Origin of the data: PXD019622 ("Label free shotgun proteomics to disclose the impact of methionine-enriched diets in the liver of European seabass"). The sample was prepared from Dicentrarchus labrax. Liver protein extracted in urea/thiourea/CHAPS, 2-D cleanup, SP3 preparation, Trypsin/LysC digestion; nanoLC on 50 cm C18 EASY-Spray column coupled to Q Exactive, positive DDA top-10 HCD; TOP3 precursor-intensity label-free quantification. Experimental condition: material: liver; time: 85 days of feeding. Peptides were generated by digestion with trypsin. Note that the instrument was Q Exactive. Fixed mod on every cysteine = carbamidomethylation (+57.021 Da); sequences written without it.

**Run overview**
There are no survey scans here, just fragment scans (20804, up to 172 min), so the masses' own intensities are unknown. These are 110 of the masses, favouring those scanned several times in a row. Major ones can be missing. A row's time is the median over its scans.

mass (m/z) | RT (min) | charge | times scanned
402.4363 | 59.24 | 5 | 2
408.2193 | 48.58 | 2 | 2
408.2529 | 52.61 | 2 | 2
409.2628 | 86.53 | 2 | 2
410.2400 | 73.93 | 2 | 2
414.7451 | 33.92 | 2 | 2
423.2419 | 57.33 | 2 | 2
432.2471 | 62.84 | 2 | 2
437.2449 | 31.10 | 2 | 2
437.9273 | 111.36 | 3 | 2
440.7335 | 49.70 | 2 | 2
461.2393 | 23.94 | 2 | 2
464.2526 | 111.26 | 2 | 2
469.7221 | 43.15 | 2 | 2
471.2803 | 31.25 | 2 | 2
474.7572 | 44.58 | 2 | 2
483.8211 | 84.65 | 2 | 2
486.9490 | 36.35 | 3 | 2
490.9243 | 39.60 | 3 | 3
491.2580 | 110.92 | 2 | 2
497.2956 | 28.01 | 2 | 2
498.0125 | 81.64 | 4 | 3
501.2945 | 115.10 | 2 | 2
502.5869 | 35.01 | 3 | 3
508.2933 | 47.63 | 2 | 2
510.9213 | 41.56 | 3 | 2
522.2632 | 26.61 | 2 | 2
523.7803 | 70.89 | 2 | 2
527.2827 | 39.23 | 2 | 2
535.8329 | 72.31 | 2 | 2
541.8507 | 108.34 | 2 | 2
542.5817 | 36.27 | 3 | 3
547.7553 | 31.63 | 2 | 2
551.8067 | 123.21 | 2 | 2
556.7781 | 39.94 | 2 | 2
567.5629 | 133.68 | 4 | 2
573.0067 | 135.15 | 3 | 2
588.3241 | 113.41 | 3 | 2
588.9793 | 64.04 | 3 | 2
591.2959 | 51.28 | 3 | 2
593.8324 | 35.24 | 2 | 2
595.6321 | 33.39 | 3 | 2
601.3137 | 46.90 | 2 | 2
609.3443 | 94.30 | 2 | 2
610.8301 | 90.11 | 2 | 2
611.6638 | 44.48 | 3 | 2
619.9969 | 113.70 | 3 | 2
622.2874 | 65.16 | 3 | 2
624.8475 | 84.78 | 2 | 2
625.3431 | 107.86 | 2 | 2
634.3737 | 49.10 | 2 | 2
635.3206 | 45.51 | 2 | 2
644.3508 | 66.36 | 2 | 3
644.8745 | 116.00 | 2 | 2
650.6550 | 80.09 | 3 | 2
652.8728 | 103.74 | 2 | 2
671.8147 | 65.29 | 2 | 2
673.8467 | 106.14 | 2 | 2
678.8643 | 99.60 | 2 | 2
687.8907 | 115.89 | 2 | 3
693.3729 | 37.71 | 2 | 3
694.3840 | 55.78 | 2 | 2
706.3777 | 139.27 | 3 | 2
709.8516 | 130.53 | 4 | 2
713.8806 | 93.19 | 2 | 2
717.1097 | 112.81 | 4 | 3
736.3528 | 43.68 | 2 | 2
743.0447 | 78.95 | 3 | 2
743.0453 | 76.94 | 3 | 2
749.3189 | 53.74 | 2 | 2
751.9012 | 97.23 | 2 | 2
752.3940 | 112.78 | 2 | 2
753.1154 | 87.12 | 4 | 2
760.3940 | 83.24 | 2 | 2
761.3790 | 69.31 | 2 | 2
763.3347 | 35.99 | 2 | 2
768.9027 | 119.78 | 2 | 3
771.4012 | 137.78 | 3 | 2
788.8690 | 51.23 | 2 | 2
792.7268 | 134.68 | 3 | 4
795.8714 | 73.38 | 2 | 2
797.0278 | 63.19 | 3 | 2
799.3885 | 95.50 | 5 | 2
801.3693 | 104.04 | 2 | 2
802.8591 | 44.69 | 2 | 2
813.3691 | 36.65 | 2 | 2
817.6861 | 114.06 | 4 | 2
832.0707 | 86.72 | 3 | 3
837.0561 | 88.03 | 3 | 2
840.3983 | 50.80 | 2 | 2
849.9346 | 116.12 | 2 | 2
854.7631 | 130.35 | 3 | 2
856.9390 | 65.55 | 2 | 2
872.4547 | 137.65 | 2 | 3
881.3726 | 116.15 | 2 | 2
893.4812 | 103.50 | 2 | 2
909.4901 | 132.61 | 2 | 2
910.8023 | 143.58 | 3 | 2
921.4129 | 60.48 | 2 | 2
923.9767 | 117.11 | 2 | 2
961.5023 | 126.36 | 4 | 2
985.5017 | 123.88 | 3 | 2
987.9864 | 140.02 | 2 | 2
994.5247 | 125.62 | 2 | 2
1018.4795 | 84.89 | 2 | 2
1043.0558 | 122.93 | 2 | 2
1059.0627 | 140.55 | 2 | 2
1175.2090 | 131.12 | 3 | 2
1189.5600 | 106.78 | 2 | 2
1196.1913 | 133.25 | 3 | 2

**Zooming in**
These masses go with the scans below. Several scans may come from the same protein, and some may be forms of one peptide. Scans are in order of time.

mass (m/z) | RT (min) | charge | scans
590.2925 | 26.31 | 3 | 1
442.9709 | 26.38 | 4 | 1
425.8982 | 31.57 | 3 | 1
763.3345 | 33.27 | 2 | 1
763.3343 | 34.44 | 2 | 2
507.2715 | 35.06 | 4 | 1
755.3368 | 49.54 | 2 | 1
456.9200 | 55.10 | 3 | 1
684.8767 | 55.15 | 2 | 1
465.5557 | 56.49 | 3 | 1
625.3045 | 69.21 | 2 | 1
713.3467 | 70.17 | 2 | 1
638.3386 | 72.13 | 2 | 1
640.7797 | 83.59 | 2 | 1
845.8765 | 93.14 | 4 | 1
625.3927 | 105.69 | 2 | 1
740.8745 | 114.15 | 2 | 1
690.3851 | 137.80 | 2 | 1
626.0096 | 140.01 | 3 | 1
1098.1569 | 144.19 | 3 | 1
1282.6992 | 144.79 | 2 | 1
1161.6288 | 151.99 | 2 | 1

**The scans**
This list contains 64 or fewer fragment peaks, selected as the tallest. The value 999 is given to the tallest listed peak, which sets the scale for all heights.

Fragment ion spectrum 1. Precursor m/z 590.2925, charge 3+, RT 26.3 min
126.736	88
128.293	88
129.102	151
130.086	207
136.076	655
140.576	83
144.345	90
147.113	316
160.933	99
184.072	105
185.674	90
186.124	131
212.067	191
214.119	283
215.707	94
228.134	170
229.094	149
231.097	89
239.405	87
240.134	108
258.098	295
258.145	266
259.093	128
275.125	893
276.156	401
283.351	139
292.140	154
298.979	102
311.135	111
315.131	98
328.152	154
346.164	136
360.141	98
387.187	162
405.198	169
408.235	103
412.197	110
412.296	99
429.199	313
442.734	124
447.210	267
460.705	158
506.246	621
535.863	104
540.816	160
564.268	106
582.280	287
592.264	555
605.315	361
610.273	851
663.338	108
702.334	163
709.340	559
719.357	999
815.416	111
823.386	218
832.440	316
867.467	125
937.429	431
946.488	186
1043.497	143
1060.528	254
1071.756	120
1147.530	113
Top candidate: HHATYVNNLNVTEEK (0.99)
From: Superoxide dismutase (sod2, A0A8C4HIM3)
Fragment matches: {"129.102": "y(1)-H2O", "130.086": "y(1)-NH3", "136.076": "Imm-Y", "147.113": "y(1)", "186.124": "int(VN-CO)", "214.119": "int(VN)", "228.134": "int(NL)", "229.094": "int(NN)", "231.097": "int(TE)", "258.145": "y(2)-H2O", "259.093": "int(EE)", "275.125": "b(2)", "276.156": "y(2)", "328.152": "b(3)-H2O", "346.164": "b(3)", "360.141": "int(TEE)", "387.187": "y(3)-H2O", "405.198": "y(3)", "412.197": "b(7)++", "429.199": "b(4)-H2O", "447.210": "b(4)", "460.705": "b(8)-NH3++", "506.246": "y(4)", "582.280": "a(5)", "592.264": "b(5)-H2O", "605.315": "y(5)", "610.273": "b(5)", "702.334": "y(6)-NH3", "709.340": "b(6)", "719.357": "y(6)", "815.416": "y(7)-NH3", "823.386": "b(7)", "832.440": "y(7)", "937.429": "b(8)", "946.488": "y(8)", "1043.497": "y(9)-NH3", "1060.528": "y(9)", "1147.530": "b(10)-NH3"}

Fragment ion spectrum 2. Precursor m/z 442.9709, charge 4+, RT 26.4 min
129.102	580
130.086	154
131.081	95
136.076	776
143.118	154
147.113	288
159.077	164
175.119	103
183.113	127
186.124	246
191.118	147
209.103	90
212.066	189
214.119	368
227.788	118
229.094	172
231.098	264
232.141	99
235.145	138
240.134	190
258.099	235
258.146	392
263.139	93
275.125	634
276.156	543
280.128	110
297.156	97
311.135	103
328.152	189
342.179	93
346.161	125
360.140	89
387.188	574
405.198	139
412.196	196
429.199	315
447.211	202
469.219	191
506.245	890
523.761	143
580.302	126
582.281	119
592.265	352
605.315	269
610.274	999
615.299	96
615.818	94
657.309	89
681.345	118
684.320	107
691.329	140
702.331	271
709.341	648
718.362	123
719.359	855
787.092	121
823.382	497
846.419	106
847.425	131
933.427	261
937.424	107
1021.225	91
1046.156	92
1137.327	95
Same neutral mass as scan 1, at another charge and at about the same time. Recurring here: that scan's b(7)++, b(8), y(1), y(2), y(3), y(4), y(5) and y(6).
Top candidate: HHATYVNNLNVTEEK (0.99)
From: Superoxide dismutase (sod2, A0A8C4HIM3)
Fragment matches: {"129.102": "y(1)-H2O", "130.086": "y(1)-NH3", "136.076": "Imm-Y", "147.113": "y(1)", "186.124": "int(VN-CO)", "209.103": "int(HA)", "214.119": "int(VN)", "229.094": "int(NN)", "231.098": "int(TE)", "235.145": "int(YV-CO)", "258.146": "y(2)-H2O", "263.139": "int(YV)", "275.125": "b(2)", "276.156": "y(2)", "328.152": "b(3)-H2O", "342.179": "int(NNL)", "346.161": "b(3)", "360.140": "int(TEE)", "387.188": "y(3)-H2O", "405.198": "y(3)", "412.196": "b(7)++", "429.199": "b(4)-H2O", "447.211": "b(4)", "469.219": "b(8)++", "506.245": "y(4)", "580.302": "y(10)++", "582.281": "a(5)", "592.265": "b(5)-H2O", "605.315": "y(5)", "610.274": "b(5)", "681.345": "a(6)", "691.329": "b(6)-H2O", "702.331": "y(6)-NH3", "709.341": "b(6)", "719.359": "y(6)", "823.382": "b(7)", "937.424": "b(8)"}

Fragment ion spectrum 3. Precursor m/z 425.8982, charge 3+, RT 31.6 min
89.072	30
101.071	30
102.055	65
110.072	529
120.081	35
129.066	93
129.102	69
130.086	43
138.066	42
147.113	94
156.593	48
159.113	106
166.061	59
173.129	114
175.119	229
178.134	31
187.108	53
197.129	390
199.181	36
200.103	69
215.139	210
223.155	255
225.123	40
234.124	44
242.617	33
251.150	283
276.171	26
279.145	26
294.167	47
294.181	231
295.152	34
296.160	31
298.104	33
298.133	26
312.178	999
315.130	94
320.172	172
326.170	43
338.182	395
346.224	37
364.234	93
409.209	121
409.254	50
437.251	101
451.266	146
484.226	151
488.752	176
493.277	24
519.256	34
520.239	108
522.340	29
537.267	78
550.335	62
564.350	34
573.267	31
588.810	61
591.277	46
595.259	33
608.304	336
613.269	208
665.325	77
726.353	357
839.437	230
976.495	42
Top candidate: VSIHIIEGDHR (0.99)
From: Fatty acid synthase (A0A8C4H7N3)
Fragment matches: {"102.055": "Imm-E", "110.072": "Imm-H", "156.593": "y(2)++", "159.113": "a(2)", "175.119": "y(1)", "187.108": "b(2)", "223.155": "int(IH-CO)", "242.617": "y(4)++", "251.150": "int(IH)", "294.167": "y(2)-H2O", "295.152": "y(2)-NH3", "298.133": "y(5)-H2O++", "312.178": "y(2)", "320.172": "int(SIH-H2O)", "326.170": "y(8)+++", "338.182": "int(SIH)", "364.234": "int(IHI)", "409.254": "a(4)", "437.251": "b(4)", "451.266": "int(SIHI)", "484.226": "y(4)", "488.752": "y(8)++", "493.277": "int(HIIE)", "522.340": "a(5)", "550.335": "b(5)", "588.810": "y(10)++", "595.259": "y(5)-H2O", "613.269": "y(5)", "726.353": "y(6)", "839.437": "y(7)", "976.495": "y(8)"}

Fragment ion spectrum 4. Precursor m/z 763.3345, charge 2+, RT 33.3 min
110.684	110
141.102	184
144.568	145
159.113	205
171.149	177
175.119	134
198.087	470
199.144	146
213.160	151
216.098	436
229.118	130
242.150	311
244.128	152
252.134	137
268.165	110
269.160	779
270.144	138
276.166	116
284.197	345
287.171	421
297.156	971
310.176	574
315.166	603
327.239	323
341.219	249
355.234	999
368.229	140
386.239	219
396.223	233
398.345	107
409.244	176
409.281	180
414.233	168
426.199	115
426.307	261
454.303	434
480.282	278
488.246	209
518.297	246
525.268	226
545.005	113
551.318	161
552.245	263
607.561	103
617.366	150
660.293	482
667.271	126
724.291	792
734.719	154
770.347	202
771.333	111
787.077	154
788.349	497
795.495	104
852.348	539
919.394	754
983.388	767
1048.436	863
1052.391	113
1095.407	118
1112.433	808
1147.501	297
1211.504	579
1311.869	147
Top candidate: AGSVVEMQGDEM[+15.9949]TR (0.99)
From: Isocitrate dehydrogenase [NADP] (idh1, A0A8C4IYQ0)
Fragment matches: {"175.119": "y(1)", "198.087": "b(3)-H2O", "216.098": "b(3)", "244.128": "int(GSV)", "276.166": "y(2)", "287.171": "a(4)", "297.156": "b(4)-H2O", "315.166": "b(4)", "386.239": "a(5)", "396.223": "b(5)-H2O", "414.233": "b(5)", "488.246": "y(4)-CH4SO", "525.268": "b(6)-H2O", "552.245": "y(4)", "660.293": "y(6)-CH4SO", "667.271": "y(5)", "724.291": "y(6)", "788.349": "y(7)-CH4SO", "852.348": "y(7)", "919.394": "y(8)-CH4SO", "983.388": "y(8)", "1048.436": "y(9)-CH4SO", "1095.407": "y(9)-NH3", "1112.433": "y(9)", "1147.501": "y(10)-CH4SO", "1211.504": "y(10)"}

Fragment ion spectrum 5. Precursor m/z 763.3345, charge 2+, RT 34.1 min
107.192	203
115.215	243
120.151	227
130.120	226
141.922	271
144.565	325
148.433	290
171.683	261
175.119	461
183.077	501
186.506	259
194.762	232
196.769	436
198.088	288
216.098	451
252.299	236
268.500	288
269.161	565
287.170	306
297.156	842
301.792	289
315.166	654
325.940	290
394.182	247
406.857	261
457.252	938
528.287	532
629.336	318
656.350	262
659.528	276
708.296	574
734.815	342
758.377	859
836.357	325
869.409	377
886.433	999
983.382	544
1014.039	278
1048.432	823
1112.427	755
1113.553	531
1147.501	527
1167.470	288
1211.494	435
The same precursor as scan 4. A modification may sit on another residue here, which would move the fragments between the two sites. The peaks in common include scan 4's b(3), b(4), y(1), y(8), y(9) and y(10).
Top candidate: AGSVVEM[+15.9949]QGDEMTR (0.99)
From: Isocitrate dehydrogenase [NADP] (idh1, A0A8C4IYQ0)
Fragment matches: {"175.119": "y(1)", "198.088": "b(3)-H2O", "216.098": "b(3)", "287.170": "a(4)", "297.156": "b(4)-H2O", "315.166": "b(4)", "708.296": "y(6)", "836.357": "y(7)", "983.382": "y(8)", "1048.432": "y(9)-CH4SO", "1112.427": "y(9)", "1147.501": "y(10)-CH4SO", "1211.494": "y(10)"}

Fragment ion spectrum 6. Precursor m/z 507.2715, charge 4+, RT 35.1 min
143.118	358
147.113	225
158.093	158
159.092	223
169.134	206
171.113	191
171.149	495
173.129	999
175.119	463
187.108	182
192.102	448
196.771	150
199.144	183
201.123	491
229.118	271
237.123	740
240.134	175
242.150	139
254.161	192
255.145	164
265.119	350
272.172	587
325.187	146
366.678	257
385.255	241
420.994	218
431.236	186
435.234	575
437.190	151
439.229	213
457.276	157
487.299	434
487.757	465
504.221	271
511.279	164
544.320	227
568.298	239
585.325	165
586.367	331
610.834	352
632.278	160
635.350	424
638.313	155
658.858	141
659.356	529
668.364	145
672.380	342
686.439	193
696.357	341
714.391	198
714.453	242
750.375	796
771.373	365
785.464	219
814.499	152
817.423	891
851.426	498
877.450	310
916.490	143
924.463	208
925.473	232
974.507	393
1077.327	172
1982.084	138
Top candidate: RPWAGQVEKPPEEHIPR (0.99)
From: Galactose-1-phosphate uridylyltransferase (galt, A0A8P4GG93)
Fragment matches: {"158.093": "y(1)-NH3", "159.092": "Imm-W", "175.119": "y(1)", "254.161": "b(2)", "255.145": "y(2)-NH3", "272.172": "y(2)", "385.255": "y(3)", "439.229": "y(7)++", "487.757": "y(8)++", "511.279": "b(4)", "568.298": "b(5)", "668.364": "a(6)", "696.357": "b(6)", "877.450": "y(7)", "924.463": "b(8)", "925.473": "b(8) isotope", "974.507": "y(8)"}

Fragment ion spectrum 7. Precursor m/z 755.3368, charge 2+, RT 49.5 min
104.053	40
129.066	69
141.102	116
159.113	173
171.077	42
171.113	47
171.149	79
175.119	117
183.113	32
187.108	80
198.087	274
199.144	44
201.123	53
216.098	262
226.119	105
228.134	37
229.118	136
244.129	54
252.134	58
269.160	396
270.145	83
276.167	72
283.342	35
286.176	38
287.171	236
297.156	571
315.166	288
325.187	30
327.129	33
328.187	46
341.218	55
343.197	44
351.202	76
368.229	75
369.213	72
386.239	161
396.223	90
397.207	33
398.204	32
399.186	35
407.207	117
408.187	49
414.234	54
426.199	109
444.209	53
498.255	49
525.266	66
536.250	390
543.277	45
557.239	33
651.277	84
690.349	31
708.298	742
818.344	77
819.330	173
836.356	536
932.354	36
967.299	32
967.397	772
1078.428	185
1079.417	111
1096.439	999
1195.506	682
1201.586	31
Relative to scan 4, the neutral mass is about 16.00 Da lighter. Shared peaks include scan 4's b(3), b(4), b(5), y(1) and y(2). Shifted by that mass: scan 4's y(4) to 536.250, y(5) to 651.277, y(6) to 708.298, y(7) to 836.356, y(8) to 967.397.
Top candidate: AGSVVEMQGDEMTR (0.99)
From: Isocitrate dehydrogenase [NADP] (idh1, A0A8C4IYQ0)
Fragment matches: {"104.053": "Imm-M", "129.066": "b(2)", "159.113": "int(SV-CO)", "171.149": "int(VV-CO)", "175.119": "y(1)", "187.108": "int(SV)", "198.087": "b(3)-H2O", "199.144": "int(VV)", "201.123": "int(VE-CO)", "216.098": "b(3)", "226.119": "int(GSV-H2O)", "229.118": "int(VE)", "244.129": "int(GSV)", "276.167": "y(2)", "286.176": "int(SVV)", "287.171": "a(4)", "297.156": "b(4)-H2O", "315.166": "b(4)", "328.187": "int(VVE)", "343.197": "int(GSVV)", "386.239": "a(5)", "396.223": "b(5)-H2O", "407.207": "y(3)", "414.234": "b(5)", "525.266": "b(6)-H2O", "536.250": "y(4)", "543.277": "b(6)", "651.277": "y(5)", "708.298": "y(6)", "818.344": "y(7)-H2O", "819.330": "y(7)-NH3", "836.356": "y(7)", "967.397": "y(8)", "1078.428": "y(9)-H2O", "1079.417": "y(9)-NH3", "1096.439": "y(9)", "1195.506": "y(10)"}

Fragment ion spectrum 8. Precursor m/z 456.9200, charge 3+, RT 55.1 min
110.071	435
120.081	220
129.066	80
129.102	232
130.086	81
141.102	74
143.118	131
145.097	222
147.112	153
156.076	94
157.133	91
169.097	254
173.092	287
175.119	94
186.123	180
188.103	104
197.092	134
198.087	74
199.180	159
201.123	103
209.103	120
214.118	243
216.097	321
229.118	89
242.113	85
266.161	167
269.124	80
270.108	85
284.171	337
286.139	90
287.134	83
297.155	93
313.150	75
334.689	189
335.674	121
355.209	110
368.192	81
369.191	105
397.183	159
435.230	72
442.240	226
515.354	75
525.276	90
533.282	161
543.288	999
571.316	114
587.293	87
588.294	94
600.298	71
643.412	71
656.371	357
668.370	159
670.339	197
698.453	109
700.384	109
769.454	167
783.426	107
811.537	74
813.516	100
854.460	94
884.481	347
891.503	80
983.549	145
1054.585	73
Top candidate: VNTAVDLITSAHK (0.99)
From: Fatty acid synthase (A0A8C4H7N3)
Fragment matches: {"110.071": "Imm-H", "129.102": "y(1)-H2O", "130.086": "y(1)-NH3", "145.097": "int(TA-CO)", "147.112": "y(1)", "173.092": "int(TA)", "186.123": "a(2)", "188.103": "int(NT-CO)", "197.092": "b(2)-NH3", "198.087": "int(NT-H2O)", "201.123": "int(DL-CO)", "209.103": "int(AH)", "214.118": "b(2)", "216.097": "int(NT)", "229.118": "int(DL)", "266.161": "y(2)-H2O", "269.124": "int(NTA-H2O)", "284.171": "y(2)", "286.139": "int(AVD)", "287.134": "int(NTA)", "297.155": "b(3)-H2O", "355.209": "y(3)", "368.192": "b(4)-H2O", "397.183": "int(TSAH)", "442.240": "y(4)", "525.276": "y(5)-H2O", "543.288": "y(5)", "600.298": "b(6)", "656.371": "y(6)", "769.454": "y(7)", "884.481": "y(8)", "983.549": "y(9)", "1054.585": "y(10)"}

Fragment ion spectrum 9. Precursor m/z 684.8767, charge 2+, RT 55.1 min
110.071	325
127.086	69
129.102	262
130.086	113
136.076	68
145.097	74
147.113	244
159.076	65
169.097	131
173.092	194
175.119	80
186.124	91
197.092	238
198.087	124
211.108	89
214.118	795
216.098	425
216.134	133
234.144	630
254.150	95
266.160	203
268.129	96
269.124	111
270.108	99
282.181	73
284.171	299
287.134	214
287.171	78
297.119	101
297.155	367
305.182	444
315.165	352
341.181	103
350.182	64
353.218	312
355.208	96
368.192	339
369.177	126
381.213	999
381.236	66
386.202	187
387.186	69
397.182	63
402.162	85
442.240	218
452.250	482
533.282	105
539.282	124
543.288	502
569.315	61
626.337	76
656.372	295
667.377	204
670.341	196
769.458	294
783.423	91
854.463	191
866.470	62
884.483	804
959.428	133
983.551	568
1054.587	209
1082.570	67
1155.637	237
Same neutral mass as scan 8, in a different charge state and at about the same time. Shared peaks include that scan's y(3), y(4), y(5), y(6), y(7), y(8), y(9) and y(10).
Top candidate: VNTAVDLITSAHK (0.99)
From: Fatty acid synthase (A0A8C4H7N3)
Fragment matches: {"110.071": "Imm-H", "129.102": "y(1)-H2O", "130.086": "y(1)-NH3", "145.097": "int(TA-CO)", "147.113": "y(1)", "159.076": "int(SA)", "173.092": "int(TA)", "186.124": "a(2)", "197.092": "b(2)-NH3", "198.087": "int(NT-H2O)", "214.118": "b(2)", "216.098": "int(NT)", "266.160": "y(2)-H2O", "269.124": "int(NTA-H2O)", "284.171": "y(2)", "287.134": "int(NTA)", "287.171": "a(3)", "297.155": "b(3)-H2O", "315.165": "b(3)", "355.208": "y(3)", "368.192": "b(4)-H2O", "369.177": "b(4)-NH3", "386.202": "b(4)", "387.186": "int(TAVD)", "397.182": "int(TSAH)", "442.240": "y(4)", "543.288": "y(5)", "569.315": "y(11)-H2O++", "626.337": "y(12)-H2O++", "656.372": "y(6)", "769.458": "y(7)", "866.470": "y(8)-H2O", "884.483": "y(8)", "983.551": "y(9)", "1054.587": "y(10)", "1155.637": "y(11)"}

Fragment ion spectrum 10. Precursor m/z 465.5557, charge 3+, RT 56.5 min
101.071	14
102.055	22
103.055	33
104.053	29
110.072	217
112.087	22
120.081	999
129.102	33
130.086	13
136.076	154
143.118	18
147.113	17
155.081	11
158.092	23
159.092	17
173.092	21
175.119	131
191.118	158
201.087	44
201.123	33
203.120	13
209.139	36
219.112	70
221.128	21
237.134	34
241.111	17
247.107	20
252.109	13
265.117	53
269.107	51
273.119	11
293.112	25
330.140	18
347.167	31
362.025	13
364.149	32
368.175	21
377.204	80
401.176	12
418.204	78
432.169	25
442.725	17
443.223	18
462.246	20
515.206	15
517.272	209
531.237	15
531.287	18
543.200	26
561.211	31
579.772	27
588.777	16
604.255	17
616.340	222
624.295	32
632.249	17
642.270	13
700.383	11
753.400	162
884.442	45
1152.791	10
Top candidate: FAEYMHVVAGDR (0.99)
From: Adenosine deaminase (ada, A0A8C4EY27)
Fragment matches: {"102.055": "Imm-E", "104.053": "Imm-M", "110.072": "Imm-H", "112.087": "Imm-R-NH3", "120.081": "Imm-F", "136.076": "Imm-Y", "158.092": "y(1)-NH3", "173.092": "int(AE-CO)", "175.119": "y(1)", "191.118": "a(2)", "201.087": "int(AE)", "209.139": "int(HV-CO)", "219.112": "b(2)", "237.134": "int(HV)", "241.111": "int(MH-CO)", "265.117": "int(EY-CO)", "269.107": "int(MH)", "273.119": "y(2)-NH3", "293.112": "int(EY)", "347.167": "y(3)", "364.149": "int(AEY)", "368.175": "int(MHV)", "377.204": "y(7)++", "401.176": "y(4)-NH3", "418.204": "y(4)", "432.169": "int(YMH)", "442.725": "y(8)++", "443.223": "y(8)++ isotope", "517.272": "y(5)", "531.237": "int(YMHV)", "561.211": "int(EYMH)", "579.772": "y(10)-H2O++", "588.777": "y(10)++", "616.340": "y(6)", "624.295": "y(11)++", "753.400": "y(7)", "884.442": "y(8)"}

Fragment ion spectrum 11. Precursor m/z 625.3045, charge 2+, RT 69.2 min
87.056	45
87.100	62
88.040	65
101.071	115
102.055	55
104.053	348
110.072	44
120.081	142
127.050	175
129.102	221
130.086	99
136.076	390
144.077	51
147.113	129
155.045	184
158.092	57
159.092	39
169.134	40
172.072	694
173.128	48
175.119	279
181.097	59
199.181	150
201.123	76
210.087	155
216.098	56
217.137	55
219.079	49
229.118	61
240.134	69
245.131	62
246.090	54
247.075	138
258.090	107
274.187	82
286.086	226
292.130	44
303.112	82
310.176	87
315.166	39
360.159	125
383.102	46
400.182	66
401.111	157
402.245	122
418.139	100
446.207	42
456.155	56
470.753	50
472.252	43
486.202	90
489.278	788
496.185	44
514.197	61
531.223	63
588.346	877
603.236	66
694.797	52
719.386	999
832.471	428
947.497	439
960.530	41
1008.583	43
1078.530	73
Top candidate: GNMDLMVSQVR (0.99)
From: Arylformamidase (A0A8P4KL81)
Fragment matches: {"87.056": "Imm-N", "88.040": "Imm-D", "101.071": "Imm-Q", "104.053": "Imm-M", "144.077": "a(2)", "155.045": "b(2)-NH3", "158.092": "y(1)-NH3", "172.072": "b(2)", "175.119": "y(1)", "201.123": "int(DL-CO)", "216.098": "int(SQ)", "217.137": "int(LM-CO)", "219.079": "int(MD-CO)", "229.118": "int(DL)", "245.131": "int(LM)", "246.090": "int(NM)", "247.075": "int(MD)", "274.187": "y(2)", "286.086": "b(3)-NH3", "303.112": "b(3)", "315.166": "int(VSQ)", "360.159": "int(MDL)", "401.111": "b(4)-NH3", "402.245": "y(3)", "418.139": "b(4)", "446.207": "int(MVSQ)", "472.252": "y(4)-NH3", "489.278": "y(4)", "514.197": "b(5)-NH3", "531.223": "b(5)", "588.346": "y(5)", "719.386": "y(6)", "832.471": "y(7)", "947.497": "y(8)", "1078.530": "y(9)"}

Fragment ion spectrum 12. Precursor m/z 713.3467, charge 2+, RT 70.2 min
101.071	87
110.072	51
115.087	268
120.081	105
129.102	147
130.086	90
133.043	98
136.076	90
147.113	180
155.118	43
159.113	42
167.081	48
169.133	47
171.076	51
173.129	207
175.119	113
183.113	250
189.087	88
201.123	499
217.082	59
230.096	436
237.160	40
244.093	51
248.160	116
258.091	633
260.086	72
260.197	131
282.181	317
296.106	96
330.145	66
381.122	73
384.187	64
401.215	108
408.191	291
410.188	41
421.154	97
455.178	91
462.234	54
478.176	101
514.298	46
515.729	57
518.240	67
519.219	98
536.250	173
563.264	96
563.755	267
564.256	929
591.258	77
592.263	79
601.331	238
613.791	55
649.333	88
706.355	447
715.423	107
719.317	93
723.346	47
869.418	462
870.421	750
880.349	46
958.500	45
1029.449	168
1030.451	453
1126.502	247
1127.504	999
Top candidate: LSVPCYGLQCTK (0.99)
From: Fatty acid synthase (A0A8C4H7N3)
Fragment matches: {"101.071": "Imm-Q", "129.102": "y(1)-H2O", "130.086": "y(1)-NH3", "133.043": "Imm-C(cam)", "136.076": "Imm-Y", "147.113": "y(1)", "173.129": "a(2)", "183.113": "b(2)-H2O", "201.123": "b(2)", "248.160": "y(2)", "282.181": "b(3)-H2O", "381.122": "int(CYG)", "408.191": "y(3)", "421.154": "int(PCY)", "462.234": "int(YGLQ)", "478.176": "int(PCYG)", "518.240": "y(4)-H2O", "519.219": "y(4)-NH3", "536.250": "y(4)", "563.755": "y(9)++", "591.258": "int(PCYGL)", "649.333": "y(5)", "706.355": "y(6)", "719.317": "int(PCYGLQ)", "869.418": "y(7)", "1029.449": "y(8)", "1126.502": "y(9)"}

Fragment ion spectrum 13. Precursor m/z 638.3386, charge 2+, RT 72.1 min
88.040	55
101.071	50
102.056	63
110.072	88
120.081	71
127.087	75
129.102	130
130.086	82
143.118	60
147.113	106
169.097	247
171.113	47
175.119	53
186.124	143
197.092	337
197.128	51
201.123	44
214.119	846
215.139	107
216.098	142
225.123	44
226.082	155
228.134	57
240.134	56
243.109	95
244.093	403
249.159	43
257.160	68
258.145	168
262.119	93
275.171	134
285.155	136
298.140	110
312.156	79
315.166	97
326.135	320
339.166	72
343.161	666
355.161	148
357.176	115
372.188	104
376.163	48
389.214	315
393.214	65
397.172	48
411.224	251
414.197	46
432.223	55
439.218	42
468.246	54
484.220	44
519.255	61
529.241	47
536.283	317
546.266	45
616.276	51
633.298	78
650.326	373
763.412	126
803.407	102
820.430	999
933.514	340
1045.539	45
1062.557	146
Top candidate: VNELGLNFNQK (0.99)
From: Non-selective voltage-gated ion channel VDAC3 (vdac3, A0A8C4EDF4)
Fragment matches: {"101.071": "Imm-Q", "102.056": "Imm-E", "120.081": "Imm-F", "129.102": "y(1)-H2O", "130.086": "y(1)-NH3", "143.118": "int(LG-CO)", "147.113": "y(1)", "171.113": "int(LG)", "186.124": "a(2)", "197.092": "b(2)-NH3", "214.119": "b(2)", "216.098": "int(NE-CO)", "226.082": "int(NE-H2O)", "228.134": "int(LN)", "243.109": "int(NQ)", "244.093": "int(NE)", "257.160": "y(2)-H2O", "258.145": "y(2)-NH3", "262.119": "int(NF)", "275.171": "y(2)", "285.155": "int(GLN)", "315.166": "a(3)", "326.135": "b(3)-NH3", "339.166": "int(NEL-H2O)", "343.161": "b(3)", "357.176": "int(NEL)", "372.188": "y(3)-NH3", "376.163": "int(NFN)", "389.214": "y(3)", "414.197": "int(NELG)", "432.223": "int(GLNF)", "439.218": "b(4)-NH3", "519.255": "y(4)-NH3", "536.283": "y(4)", "633.298": "y(5)-NH3", "650.326": "y(5)", "763.412": "y(6)", "803.407": "y(7)-NH3", "820.430": "y(7)", "933.514": "y(8)", "1045.539": "y(9)-NH3", "1062.557": "y(9)"}

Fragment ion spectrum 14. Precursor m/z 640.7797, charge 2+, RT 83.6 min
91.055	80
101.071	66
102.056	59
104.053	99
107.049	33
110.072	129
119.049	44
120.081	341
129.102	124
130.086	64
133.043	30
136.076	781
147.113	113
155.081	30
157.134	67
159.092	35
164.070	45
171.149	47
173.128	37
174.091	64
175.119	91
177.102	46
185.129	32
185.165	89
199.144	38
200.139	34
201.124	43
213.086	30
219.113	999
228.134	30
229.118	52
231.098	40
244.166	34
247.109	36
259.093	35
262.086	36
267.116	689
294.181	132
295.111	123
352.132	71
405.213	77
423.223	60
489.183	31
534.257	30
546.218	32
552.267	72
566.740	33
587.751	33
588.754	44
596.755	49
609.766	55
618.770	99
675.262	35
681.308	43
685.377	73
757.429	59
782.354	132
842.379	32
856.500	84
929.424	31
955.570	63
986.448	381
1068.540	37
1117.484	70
Top candidate: YMGFTEEEFK (0.99)
From: Adenosine deaminase (ada, A0A8C4EY27)
Fragment matches: {"102.056": "Imm-E", "104.053": "Imm-M", "120.081": "Imm-F", "129.102": "y(1)-H2O", "130.086": "y(1)-NH3", "136.076": "Imm-Y", "147.113": "y(1)", "213.086": "int(TE-H2O)", "231.098": "int(TE)", "259.093": "int(EE)", "267.116": "a(2)", "294.181": "y(2)", "295.111": "b(2)", "352.132": "b(3)", "405.213": "y(3)-H2O", "423.223": "y(3)", "489.183": "int(TEEE)", "534.257": "y(4)-H2O", "552.267": "y(4)", "681.308": "y(5)", "782.354": "y(6)", "929.424": "y(7)", "986.448": "y(8)", "1117.484": "y(9)"}

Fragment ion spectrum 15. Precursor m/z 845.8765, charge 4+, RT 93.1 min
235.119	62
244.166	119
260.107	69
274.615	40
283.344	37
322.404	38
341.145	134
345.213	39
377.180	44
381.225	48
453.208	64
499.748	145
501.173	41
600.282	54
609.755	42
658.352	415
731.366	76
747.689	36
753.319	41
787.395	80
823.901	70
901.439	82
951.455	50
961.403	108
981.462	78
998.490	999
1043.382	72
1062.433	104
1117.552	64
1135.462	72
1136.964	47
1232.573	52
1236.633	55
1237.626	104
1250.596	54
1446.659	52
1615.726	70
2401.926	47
Top candidate: GAMMGCSNPHPHCQVWASNFLPNEPALSDR (0.90)
From: Galactose-1-phosphate uridylyltransferase (galt, A0A8P4GG93)
Fragment matches: {"235.119": "int(PH)", "260.107": "b(3)", "341.145": "int(PNE)", "377.180": "y(3)", "499.748": "y(9)++", "658.352": "y(6)", "747.689": "y(19)+++", "787.395": "y(7)", "901.439": "y(8)", "981.462": "y(9)-NH3", "998.490": "y(9)", "1043.382": "b(10)", "1135.462": "b(20)++"}

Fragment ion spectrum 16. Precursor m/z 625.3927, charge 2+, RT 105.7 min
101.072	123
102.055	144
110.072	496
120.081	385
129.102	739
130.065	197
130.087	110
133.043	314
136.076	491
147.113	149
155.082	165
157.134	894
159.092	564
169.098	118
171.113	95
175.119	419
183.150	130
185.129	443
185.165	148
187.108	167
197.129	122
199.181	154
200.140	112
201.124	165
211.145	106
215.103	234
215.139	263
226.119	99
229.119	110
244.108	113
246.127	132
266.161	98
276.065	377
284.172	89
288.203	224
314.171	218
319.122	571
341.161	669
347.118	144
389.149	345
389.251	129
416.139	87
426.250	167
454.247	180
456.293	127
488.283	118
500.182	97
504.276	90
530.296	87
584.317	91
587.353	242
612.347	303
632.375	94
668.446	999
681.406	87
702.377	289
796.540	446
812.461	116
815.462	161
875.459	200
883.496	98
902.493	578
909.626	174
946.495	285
Top candidate: PGWIKPIIIGR (0.99)
From: Isocitrate dehydrogenase [NADP] (idh1, A0A8C4IYQ0)
Fragment matches: {"155.082": "b(2)", "159.092": "Imm-W", "175.119": "y(1)", "341.161": "b(3)", "426.250": "a(4)", "454.247": "b(4)", "668.446": "y(6)", "796.540": "y(7)", "909.626": "y(8)"}

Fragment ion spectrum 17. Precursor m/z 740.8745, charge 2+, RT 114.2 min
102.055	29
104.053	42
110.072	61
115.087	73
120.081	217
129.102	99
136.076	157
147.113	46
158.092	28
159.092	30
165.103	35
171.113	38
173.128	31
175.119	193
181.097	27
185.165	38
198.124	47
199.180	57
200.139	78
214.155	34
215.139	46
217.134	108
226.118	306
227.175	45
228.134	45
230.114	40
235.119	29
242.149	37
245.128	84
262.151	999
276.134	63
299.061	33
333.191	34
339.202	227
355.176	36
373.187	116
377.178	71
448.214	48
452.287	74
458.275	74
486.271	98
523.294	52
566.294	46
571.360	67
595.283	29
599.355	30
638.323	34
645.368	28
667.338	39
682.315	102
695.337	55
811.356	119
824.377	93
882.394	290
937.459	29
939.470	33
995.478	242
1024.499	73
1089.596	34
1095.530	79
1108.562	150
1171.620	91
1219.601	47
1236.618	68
Top candidate: FPQLLAESFAN[+0.9840]SR (0.99)
From: Fatty acid synthase (A0A8C4H7N3)
Fragment matches: {"102.055": "Imm-E", "120.081": "Imm-F", "158.092": "y(1)-NH3", "175.119": "y(1)", "198.124": "int(PQ-CO)", "199.180": "int(LL-CO)", "214.155": "int(QL-CO)", "217.134": "a(2)", "226.118": "int(PQ)", "227.175": "int(LL)", "242.149": "int(QL)", "245.128": "b(2)", "262.151": "y(2)", "339.202": "int(PQL)", "355.176": "b(3)-H2O", "373.187": "b(3)", "377.178": "y(3)", "448.214": "y(4)", "452.287": "int(PQLL)", "458.275": "a(4)", "486.271": "b(4)", "571.360": "a(5)", "595.283": "y(5)", "599.355": "b(5)", "667.338": "y(12)++", "682.315": "y(6)", "811.356": "y(7)", "882.394": "y(8)", "995.478": "y(9)", "1108.562": "y(10)", "1219.601": "b(11)", "1236.618": "y(11)"}

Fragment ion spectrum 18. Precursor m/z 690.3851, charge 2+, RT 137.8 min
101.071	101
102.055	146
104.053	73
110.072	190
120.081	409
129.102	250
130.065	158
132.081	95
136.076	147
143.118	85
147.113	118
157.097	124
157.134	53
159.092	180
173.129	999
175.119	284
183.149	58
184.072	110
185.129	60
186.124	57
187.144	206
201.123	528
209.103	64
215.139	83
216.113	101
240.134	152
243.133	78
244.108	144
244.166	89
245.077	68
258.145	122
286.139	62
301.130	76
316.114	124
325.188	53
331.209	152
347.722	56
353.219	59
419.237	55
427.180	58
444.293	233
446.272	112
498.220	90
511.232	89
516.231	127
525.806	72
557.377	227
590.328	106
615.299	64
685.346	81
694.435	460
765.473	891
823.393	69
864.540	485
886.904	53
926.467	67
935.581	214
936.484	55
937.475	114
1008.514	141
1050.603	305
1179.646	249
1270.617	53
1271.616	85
Top candidate: SLEDAVAHILGVR (0.99)
From: Fatty acid synthase (A0A8C4H7N3)
Fragment matches: {"102.055": "Imm-E", "110.072": "Imm-H", "129.102": "int(GV-CO)", "157.097": "int(GV)", "173.129": "a(2)", "175.119": "y(1)", "201.123": "b(2)", "209.103": "int(AH)", "215.139": "int(LE-CO)", "243.133": "int(LE)", "245.077": "int(ED)", "286.139": "int(DAV)", "316.114": "int(EDA)", "331.209": "y(3)", "347.722": "y(6)++", "427.180": "b(4)-H2O", "444.293": "y(4)", "498.220": "b(5)-H2O", "516.231": "b(5)", "525.806": "y(10)++", "557.377": "y(5)", "590.328": "y(11)++", "615.299": "b(6)", "694.435": "y(6)", "765.473": "y(7)", "823.393": "b(8)", "864.540": "y(8)", "935.581": "y(9)", "936.484": "b(9)", "1050.603": "y(10)", "1179.646": "y(11)"}

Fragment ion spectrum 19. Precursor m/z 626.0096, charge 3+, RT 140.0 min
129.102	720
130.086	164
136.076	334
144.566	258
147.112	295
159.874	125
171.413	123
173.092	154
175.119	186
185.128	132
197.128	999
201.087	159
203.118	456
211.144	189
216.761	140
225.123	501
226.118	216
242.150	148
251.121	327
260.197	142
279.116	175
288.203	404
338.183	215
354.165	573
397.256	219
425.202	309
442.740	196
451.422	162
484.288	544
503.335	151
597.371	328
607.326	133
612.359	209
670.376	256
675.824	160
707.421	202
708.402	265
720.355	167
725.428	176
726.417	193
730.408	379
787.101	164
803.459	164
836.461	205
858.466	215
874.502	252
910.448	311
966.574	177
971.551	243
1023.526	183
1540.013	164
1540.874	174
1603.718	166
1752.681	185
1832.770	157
Top candidate: [-17.0265]-QLEALDKELQQLSHIK (0.99)
From: THO complex subunit 7 (THOC7, E6ZFZ2)
Fragment matches: {"129.102": "y(1)-H2O", "130.086": "y(1)-NH3", "147.112": "y(1)", "173.092": "int(EA-CO)", "185.128": "int(AL)", "197.128": "a(2)", "201.087": "int(EA)", "225.123": "b(2)", "242.150": "int(LQ)", "260.197": "y(2)", "338.183": "int(LSH)", "354.165": "b(3)", "397.256": "y(3)", "425.202": "b(4)", "484.288": "y(4)", "597.371": "y(5)", "612.359": "y(10)++", "707.421": "y(6)-H2O", "708.402": "y(6)-NH3", "725.428": "y(6)", "726.417": "y(12)++", "836.461": "y(7)-NH3", "910.448": "b(8)", "966.574": "y(8)", "1023.526": "b(9)"}

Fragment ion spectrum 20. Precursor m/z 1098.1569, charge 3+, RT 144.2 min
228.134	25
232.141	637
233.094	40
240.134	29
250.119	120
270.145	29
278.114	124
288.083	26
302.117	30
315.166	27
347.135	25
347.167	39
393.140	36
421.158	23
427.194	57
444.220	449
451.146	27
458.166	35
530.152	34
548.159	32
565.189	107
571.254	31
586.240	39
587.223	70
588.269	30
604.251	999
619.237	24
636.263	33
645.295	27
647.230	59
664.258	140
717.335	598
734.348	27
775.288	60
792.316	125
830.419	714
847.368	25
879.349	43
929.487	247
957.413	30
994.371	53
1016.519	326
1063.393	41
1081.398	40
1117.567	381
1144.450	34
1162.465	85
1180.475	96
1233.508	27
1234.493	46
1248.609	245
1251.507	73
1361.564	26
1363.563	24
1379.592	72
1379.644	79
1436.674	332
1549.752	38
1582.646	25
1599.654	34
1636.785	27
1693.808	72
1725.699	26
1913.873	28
Top candidate: NYDGDVQSDSVAQGYGSLGMMTSVLICPDGR (0.99)
From: Isocitrate dehydrogenase [NADP] (idh1, A0A8C4IYQ0)
Fragment matches: {"228.134": "int(VQ)", "232.141": "y(2)", "233.094": "int(MT)", "250.119": "a(2)", "278.114": "b(2)", "288.083": "int(DGD)", "315.166": "int(VQS)", "347.167": "y(3)", "393.140": "b(3)", "421.158": "int(GMMT)", "427.194": "y(4)-NH3", "444.220": "y(4)", "451.146": "int(YDGD)", "548.159": "b(5)-NH3", "565.189": "b(5)", "586.240": "y(5)-H2O", "587.223": "y(5)-NH3", "604.251": "y(5)", "636.263": "a(6)", "647.230": "b(6)-NH3", "664.258": "b(6)", "717.335": "y(6)", "775.288": "b(7)-NH3", "792.316": "b(7)", "830.419": "y(7)", "879.349": "b(8)", "929.487": "y(8)", "994.371": "b(9)", "1016.519": "y(9)", "1063.393": "b(10)-H2O", "1081.398": "b(10)", "1117.567": "y(10)", "1162.465": "b(11)-H2O", "1180.475": "b(11)", "1233.508": "b(12)-H2O", "1234.493": "b(12)-NH3", "1248.609": "y(11)", "1251.507": "b(12)", "1361.564": "b(13)-H2O", "1379.644": "y(12)", "1436.674": "y(13)", "1549.752": "y(14)", "1599.654": "b(15)", "1636.785": "y(15)", "1693.808": "y(16)", "1725.699": "b(17)-H2O"}

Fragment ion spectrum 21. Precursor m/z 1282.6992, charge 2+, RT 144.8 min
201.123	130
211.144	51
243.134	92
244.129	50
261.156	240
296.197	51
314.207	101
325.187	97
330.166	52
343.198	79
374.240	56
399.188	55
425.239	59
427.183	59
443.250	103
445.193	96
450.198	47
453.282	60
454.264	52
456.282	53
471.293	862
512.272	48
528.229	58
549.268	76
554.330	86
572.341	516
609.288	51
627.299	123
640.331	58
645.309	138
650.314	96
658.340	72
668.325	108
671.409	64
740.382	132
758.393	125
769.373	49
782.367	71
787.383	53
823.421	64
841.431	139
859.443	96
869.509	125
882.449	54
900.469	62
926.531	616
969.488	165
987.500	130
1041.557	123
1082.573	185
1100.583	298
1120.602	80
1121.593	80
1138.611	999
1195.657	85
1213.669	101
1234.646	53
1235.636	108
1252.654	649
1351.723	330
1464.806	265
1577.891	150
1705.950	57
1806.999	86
Top candidate: SLLESDLTQLLVNPDGPTVTPLNK (0.99)
From: Fatty acid synthase (A0A8C4H7N3)
Fragment matches: {"201.123": "b(2)", "211.144": "int(PL)", "243.134": "int(LE)", "244.129": "y(2)-NH3", "261.156": "y(2)", "296.197": "b(3)-H2O", "314.207": "b(3)", "325.187": "int(PLN)", "330.166": "int(LES)", "343.198": "int(LTQ)", "374.240": "y(3)", "425.239": "b(4)-H2O", "443.250": "b(4)", "445.193": "int(LESD)", "453.282": "y(4)-H2O", "454.264": "y(4)-NH3", "456.282": "int(LTQL)", "471.293": "y(4)", "512.272": "b(5)-H2O", "554.330": "y(5)-H2O", "572.341": "y(5)", "627.299": "b(6)-H2O", "645.309": "b(6)", "671.409": "y(6)", "740.382": "b(7)-H2O", "758.393": "b(7)", "841.431": "b(8)-H2O", "859.443": "b(8)", "869.509": "y(8)", "926.531": "y(9)", "969.488": "b(9)-H2O", "987.500": "b(9)", "1041.557": "y(10)", "1082.573": "b(10)-H2O", "1100.583": "b(10)", "1120.602": "y(11)-H2O", "1121.593": "y(11)-NH3", "1138.611": "y(11)", "1195.657": "b(11)-H2O", "1213.669": "b(11)", "1234.646": "y(12)-H2O", "1235.636": "y(12)-NH3", "1252.654": "y(12)", "1351.723": "y(13)", "1464.806": "y(14)", "1577.891": "y(15)", "1705.950": "y(16)", "1806.999": "y(17)"}

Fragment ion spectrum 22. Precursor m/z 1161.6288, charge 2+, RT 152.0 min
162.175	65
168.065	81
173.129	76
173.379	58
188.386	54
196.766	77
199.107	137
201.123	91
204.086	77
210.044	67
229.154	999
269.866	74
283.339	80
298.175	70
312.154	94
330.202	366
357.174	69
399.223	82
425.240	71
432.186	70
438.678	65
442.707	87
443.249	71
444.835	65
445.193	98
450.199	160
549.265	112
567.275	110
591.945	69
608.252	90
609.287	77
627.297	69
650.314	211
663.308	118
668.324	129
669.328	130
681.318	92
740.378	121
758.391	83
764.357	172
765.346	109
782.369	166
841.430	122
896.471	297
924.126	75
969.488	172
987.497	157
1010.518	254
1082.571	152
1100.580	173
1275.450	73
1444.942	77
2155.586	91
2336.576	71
Relative to scan 21, this peptide measures about 242.14 Da lighter. The peaks in common include scan 21's b(2), b(4), b(7), b(9) and b(10). Shifted by that mass: scan 21's y(4) to 229.154 (y(2) here), y(5) to 330.202 (y(3) here), y(11) to 896.471 (y(9) here), y(12) to 1010.518 (y(10) here).
Top candidate: SLLESDLTQLLVNPDGPTVTPL (0.90)
From: Fatty acid synthase (A0A8C4H7N3)
Fragment matches: {"173.129": "a(2)", "199.107": "int(PT)", "201.123": "b(2)", "229.154": "y(2)", "298.175": "int(PTV)", "330.202": "y(3)", "399.223": "int(PTVT)", "425.240": "b(4)-H2O", "443.249": "b(4)", "445.193": "int(LESD)", "567.275": "int(PDGPTV)", "627.297": "b(6)-H2O", "740.378": "b(7)-H2O", "758.391": "b(7)", "841.430": "b(8)-H2O", "896.471": "y(9)", "969.488": "b(9)-H2O", "987.497": "b(9)", "1010.518": "y(10)", "1082.571": "b(10)-H2O", "1100.580": "b(10)"}

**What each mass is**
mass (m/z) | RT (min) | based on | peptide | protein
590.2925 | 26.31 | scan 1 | HHATYVNNLNVTEEK | sod2
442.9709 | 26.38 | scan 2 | HHATYVNNLNVTEEK | sod2
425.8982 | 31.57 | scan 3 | VSIHIIEGDHR | Fatty acid synthase (A0A8C4H7N3)
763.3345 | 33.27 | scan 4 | AGSVVEMQGDEM[+15.9949]TR | idh1
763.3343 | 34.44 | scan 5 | AGSVVEM[+15.9949]QGDEMTR | idh1
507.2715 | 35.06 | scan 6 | RPWAGQVEKPPEEHIPR | galt
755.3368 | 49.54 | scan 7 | AGSVVEMQGDEMTR | idh1
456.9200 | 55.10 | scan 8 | VNTAVDLITSAHK | Fatty acid synthase (A0A8C4H7N3)
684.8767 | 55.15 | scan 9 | VNTAVDLITSAHK | Fatty acid synthase (A0A8C4H7N3)
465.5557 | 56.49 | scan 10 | FAEYMHVVAGDR | ada
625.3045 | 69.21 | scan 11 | GNMDLMVSQVR | Arylformamidase (A0A8P4KL81)
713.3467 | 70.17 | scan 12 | LSVPCYGLQCTK | Fatty acid synthase (A0A8C4H7N3)
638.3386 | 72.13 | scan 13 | VNELGLNFNQK | vdac3
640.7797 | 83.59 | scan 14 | YMGFTEEEFK | ada
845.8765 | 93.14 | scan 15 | GAMMGCSNPHPHCQVWASNFLPNEPALSDR | galt
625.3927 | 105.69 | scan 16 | PGWIKPIIIGR | idh1
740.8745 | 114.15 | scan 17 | FPQLLAESFAN[+0.9840]SR | Fatty acid synthase (A0A8C4H7N3)
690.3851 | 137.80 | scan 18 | SLEDAVAHILGVR | Fatty acid synthase (A0A8C4H7N3)
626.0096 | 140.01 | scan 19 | [-17.0265]-QLEALDKELQQLSHIK | THOC7
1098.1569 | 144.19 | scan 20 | NYDGDVQSDSVAQGYGSLGMMTSVLICPDGR | idh1
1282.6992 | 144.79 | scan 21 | SLLESDLTQLLVNPDGPTVTPLNK | Fatty acid synthase (A0A8C4H7N3)
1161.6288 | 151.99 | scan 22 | SLLESDLTQLLVNPDGPTVTPL | Fatty acid synthase (A0A8C4H7N3)

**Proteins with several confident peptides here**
- Scans 3, 8, 9, 12, 17, 18, 21 and 22: 7 peptides of Fatty acid synthase (A0A8C4H7N3). These scans cover residues 1699-1711, 2113-2125, 2200-2223, 2251-2262, 2381-2393 and 2456-2466 of its 2495 residues.
- Scans 4, 5, 7, 16 and 20: 3 peptides of Isocitrate dehydrogenase [NADP] (idh1, A0A8C4IYQ0). These scans cover residues 24-37, 139-149 and 287-317 of its 431 residues.
- Scans 6 and 15: 2 peptides of Galactose-1-phosphate uridylyltransferase (galt, A0A8P4GG93). These scans cover residues 35-51 and 159-188 of its 423 residues.
- Scans 10 and 14: 2 peptides of Adenosine deaminase (ada, A0A8C4EY27). These scans cover residues 116-127 and 365-374 of its 410 residues.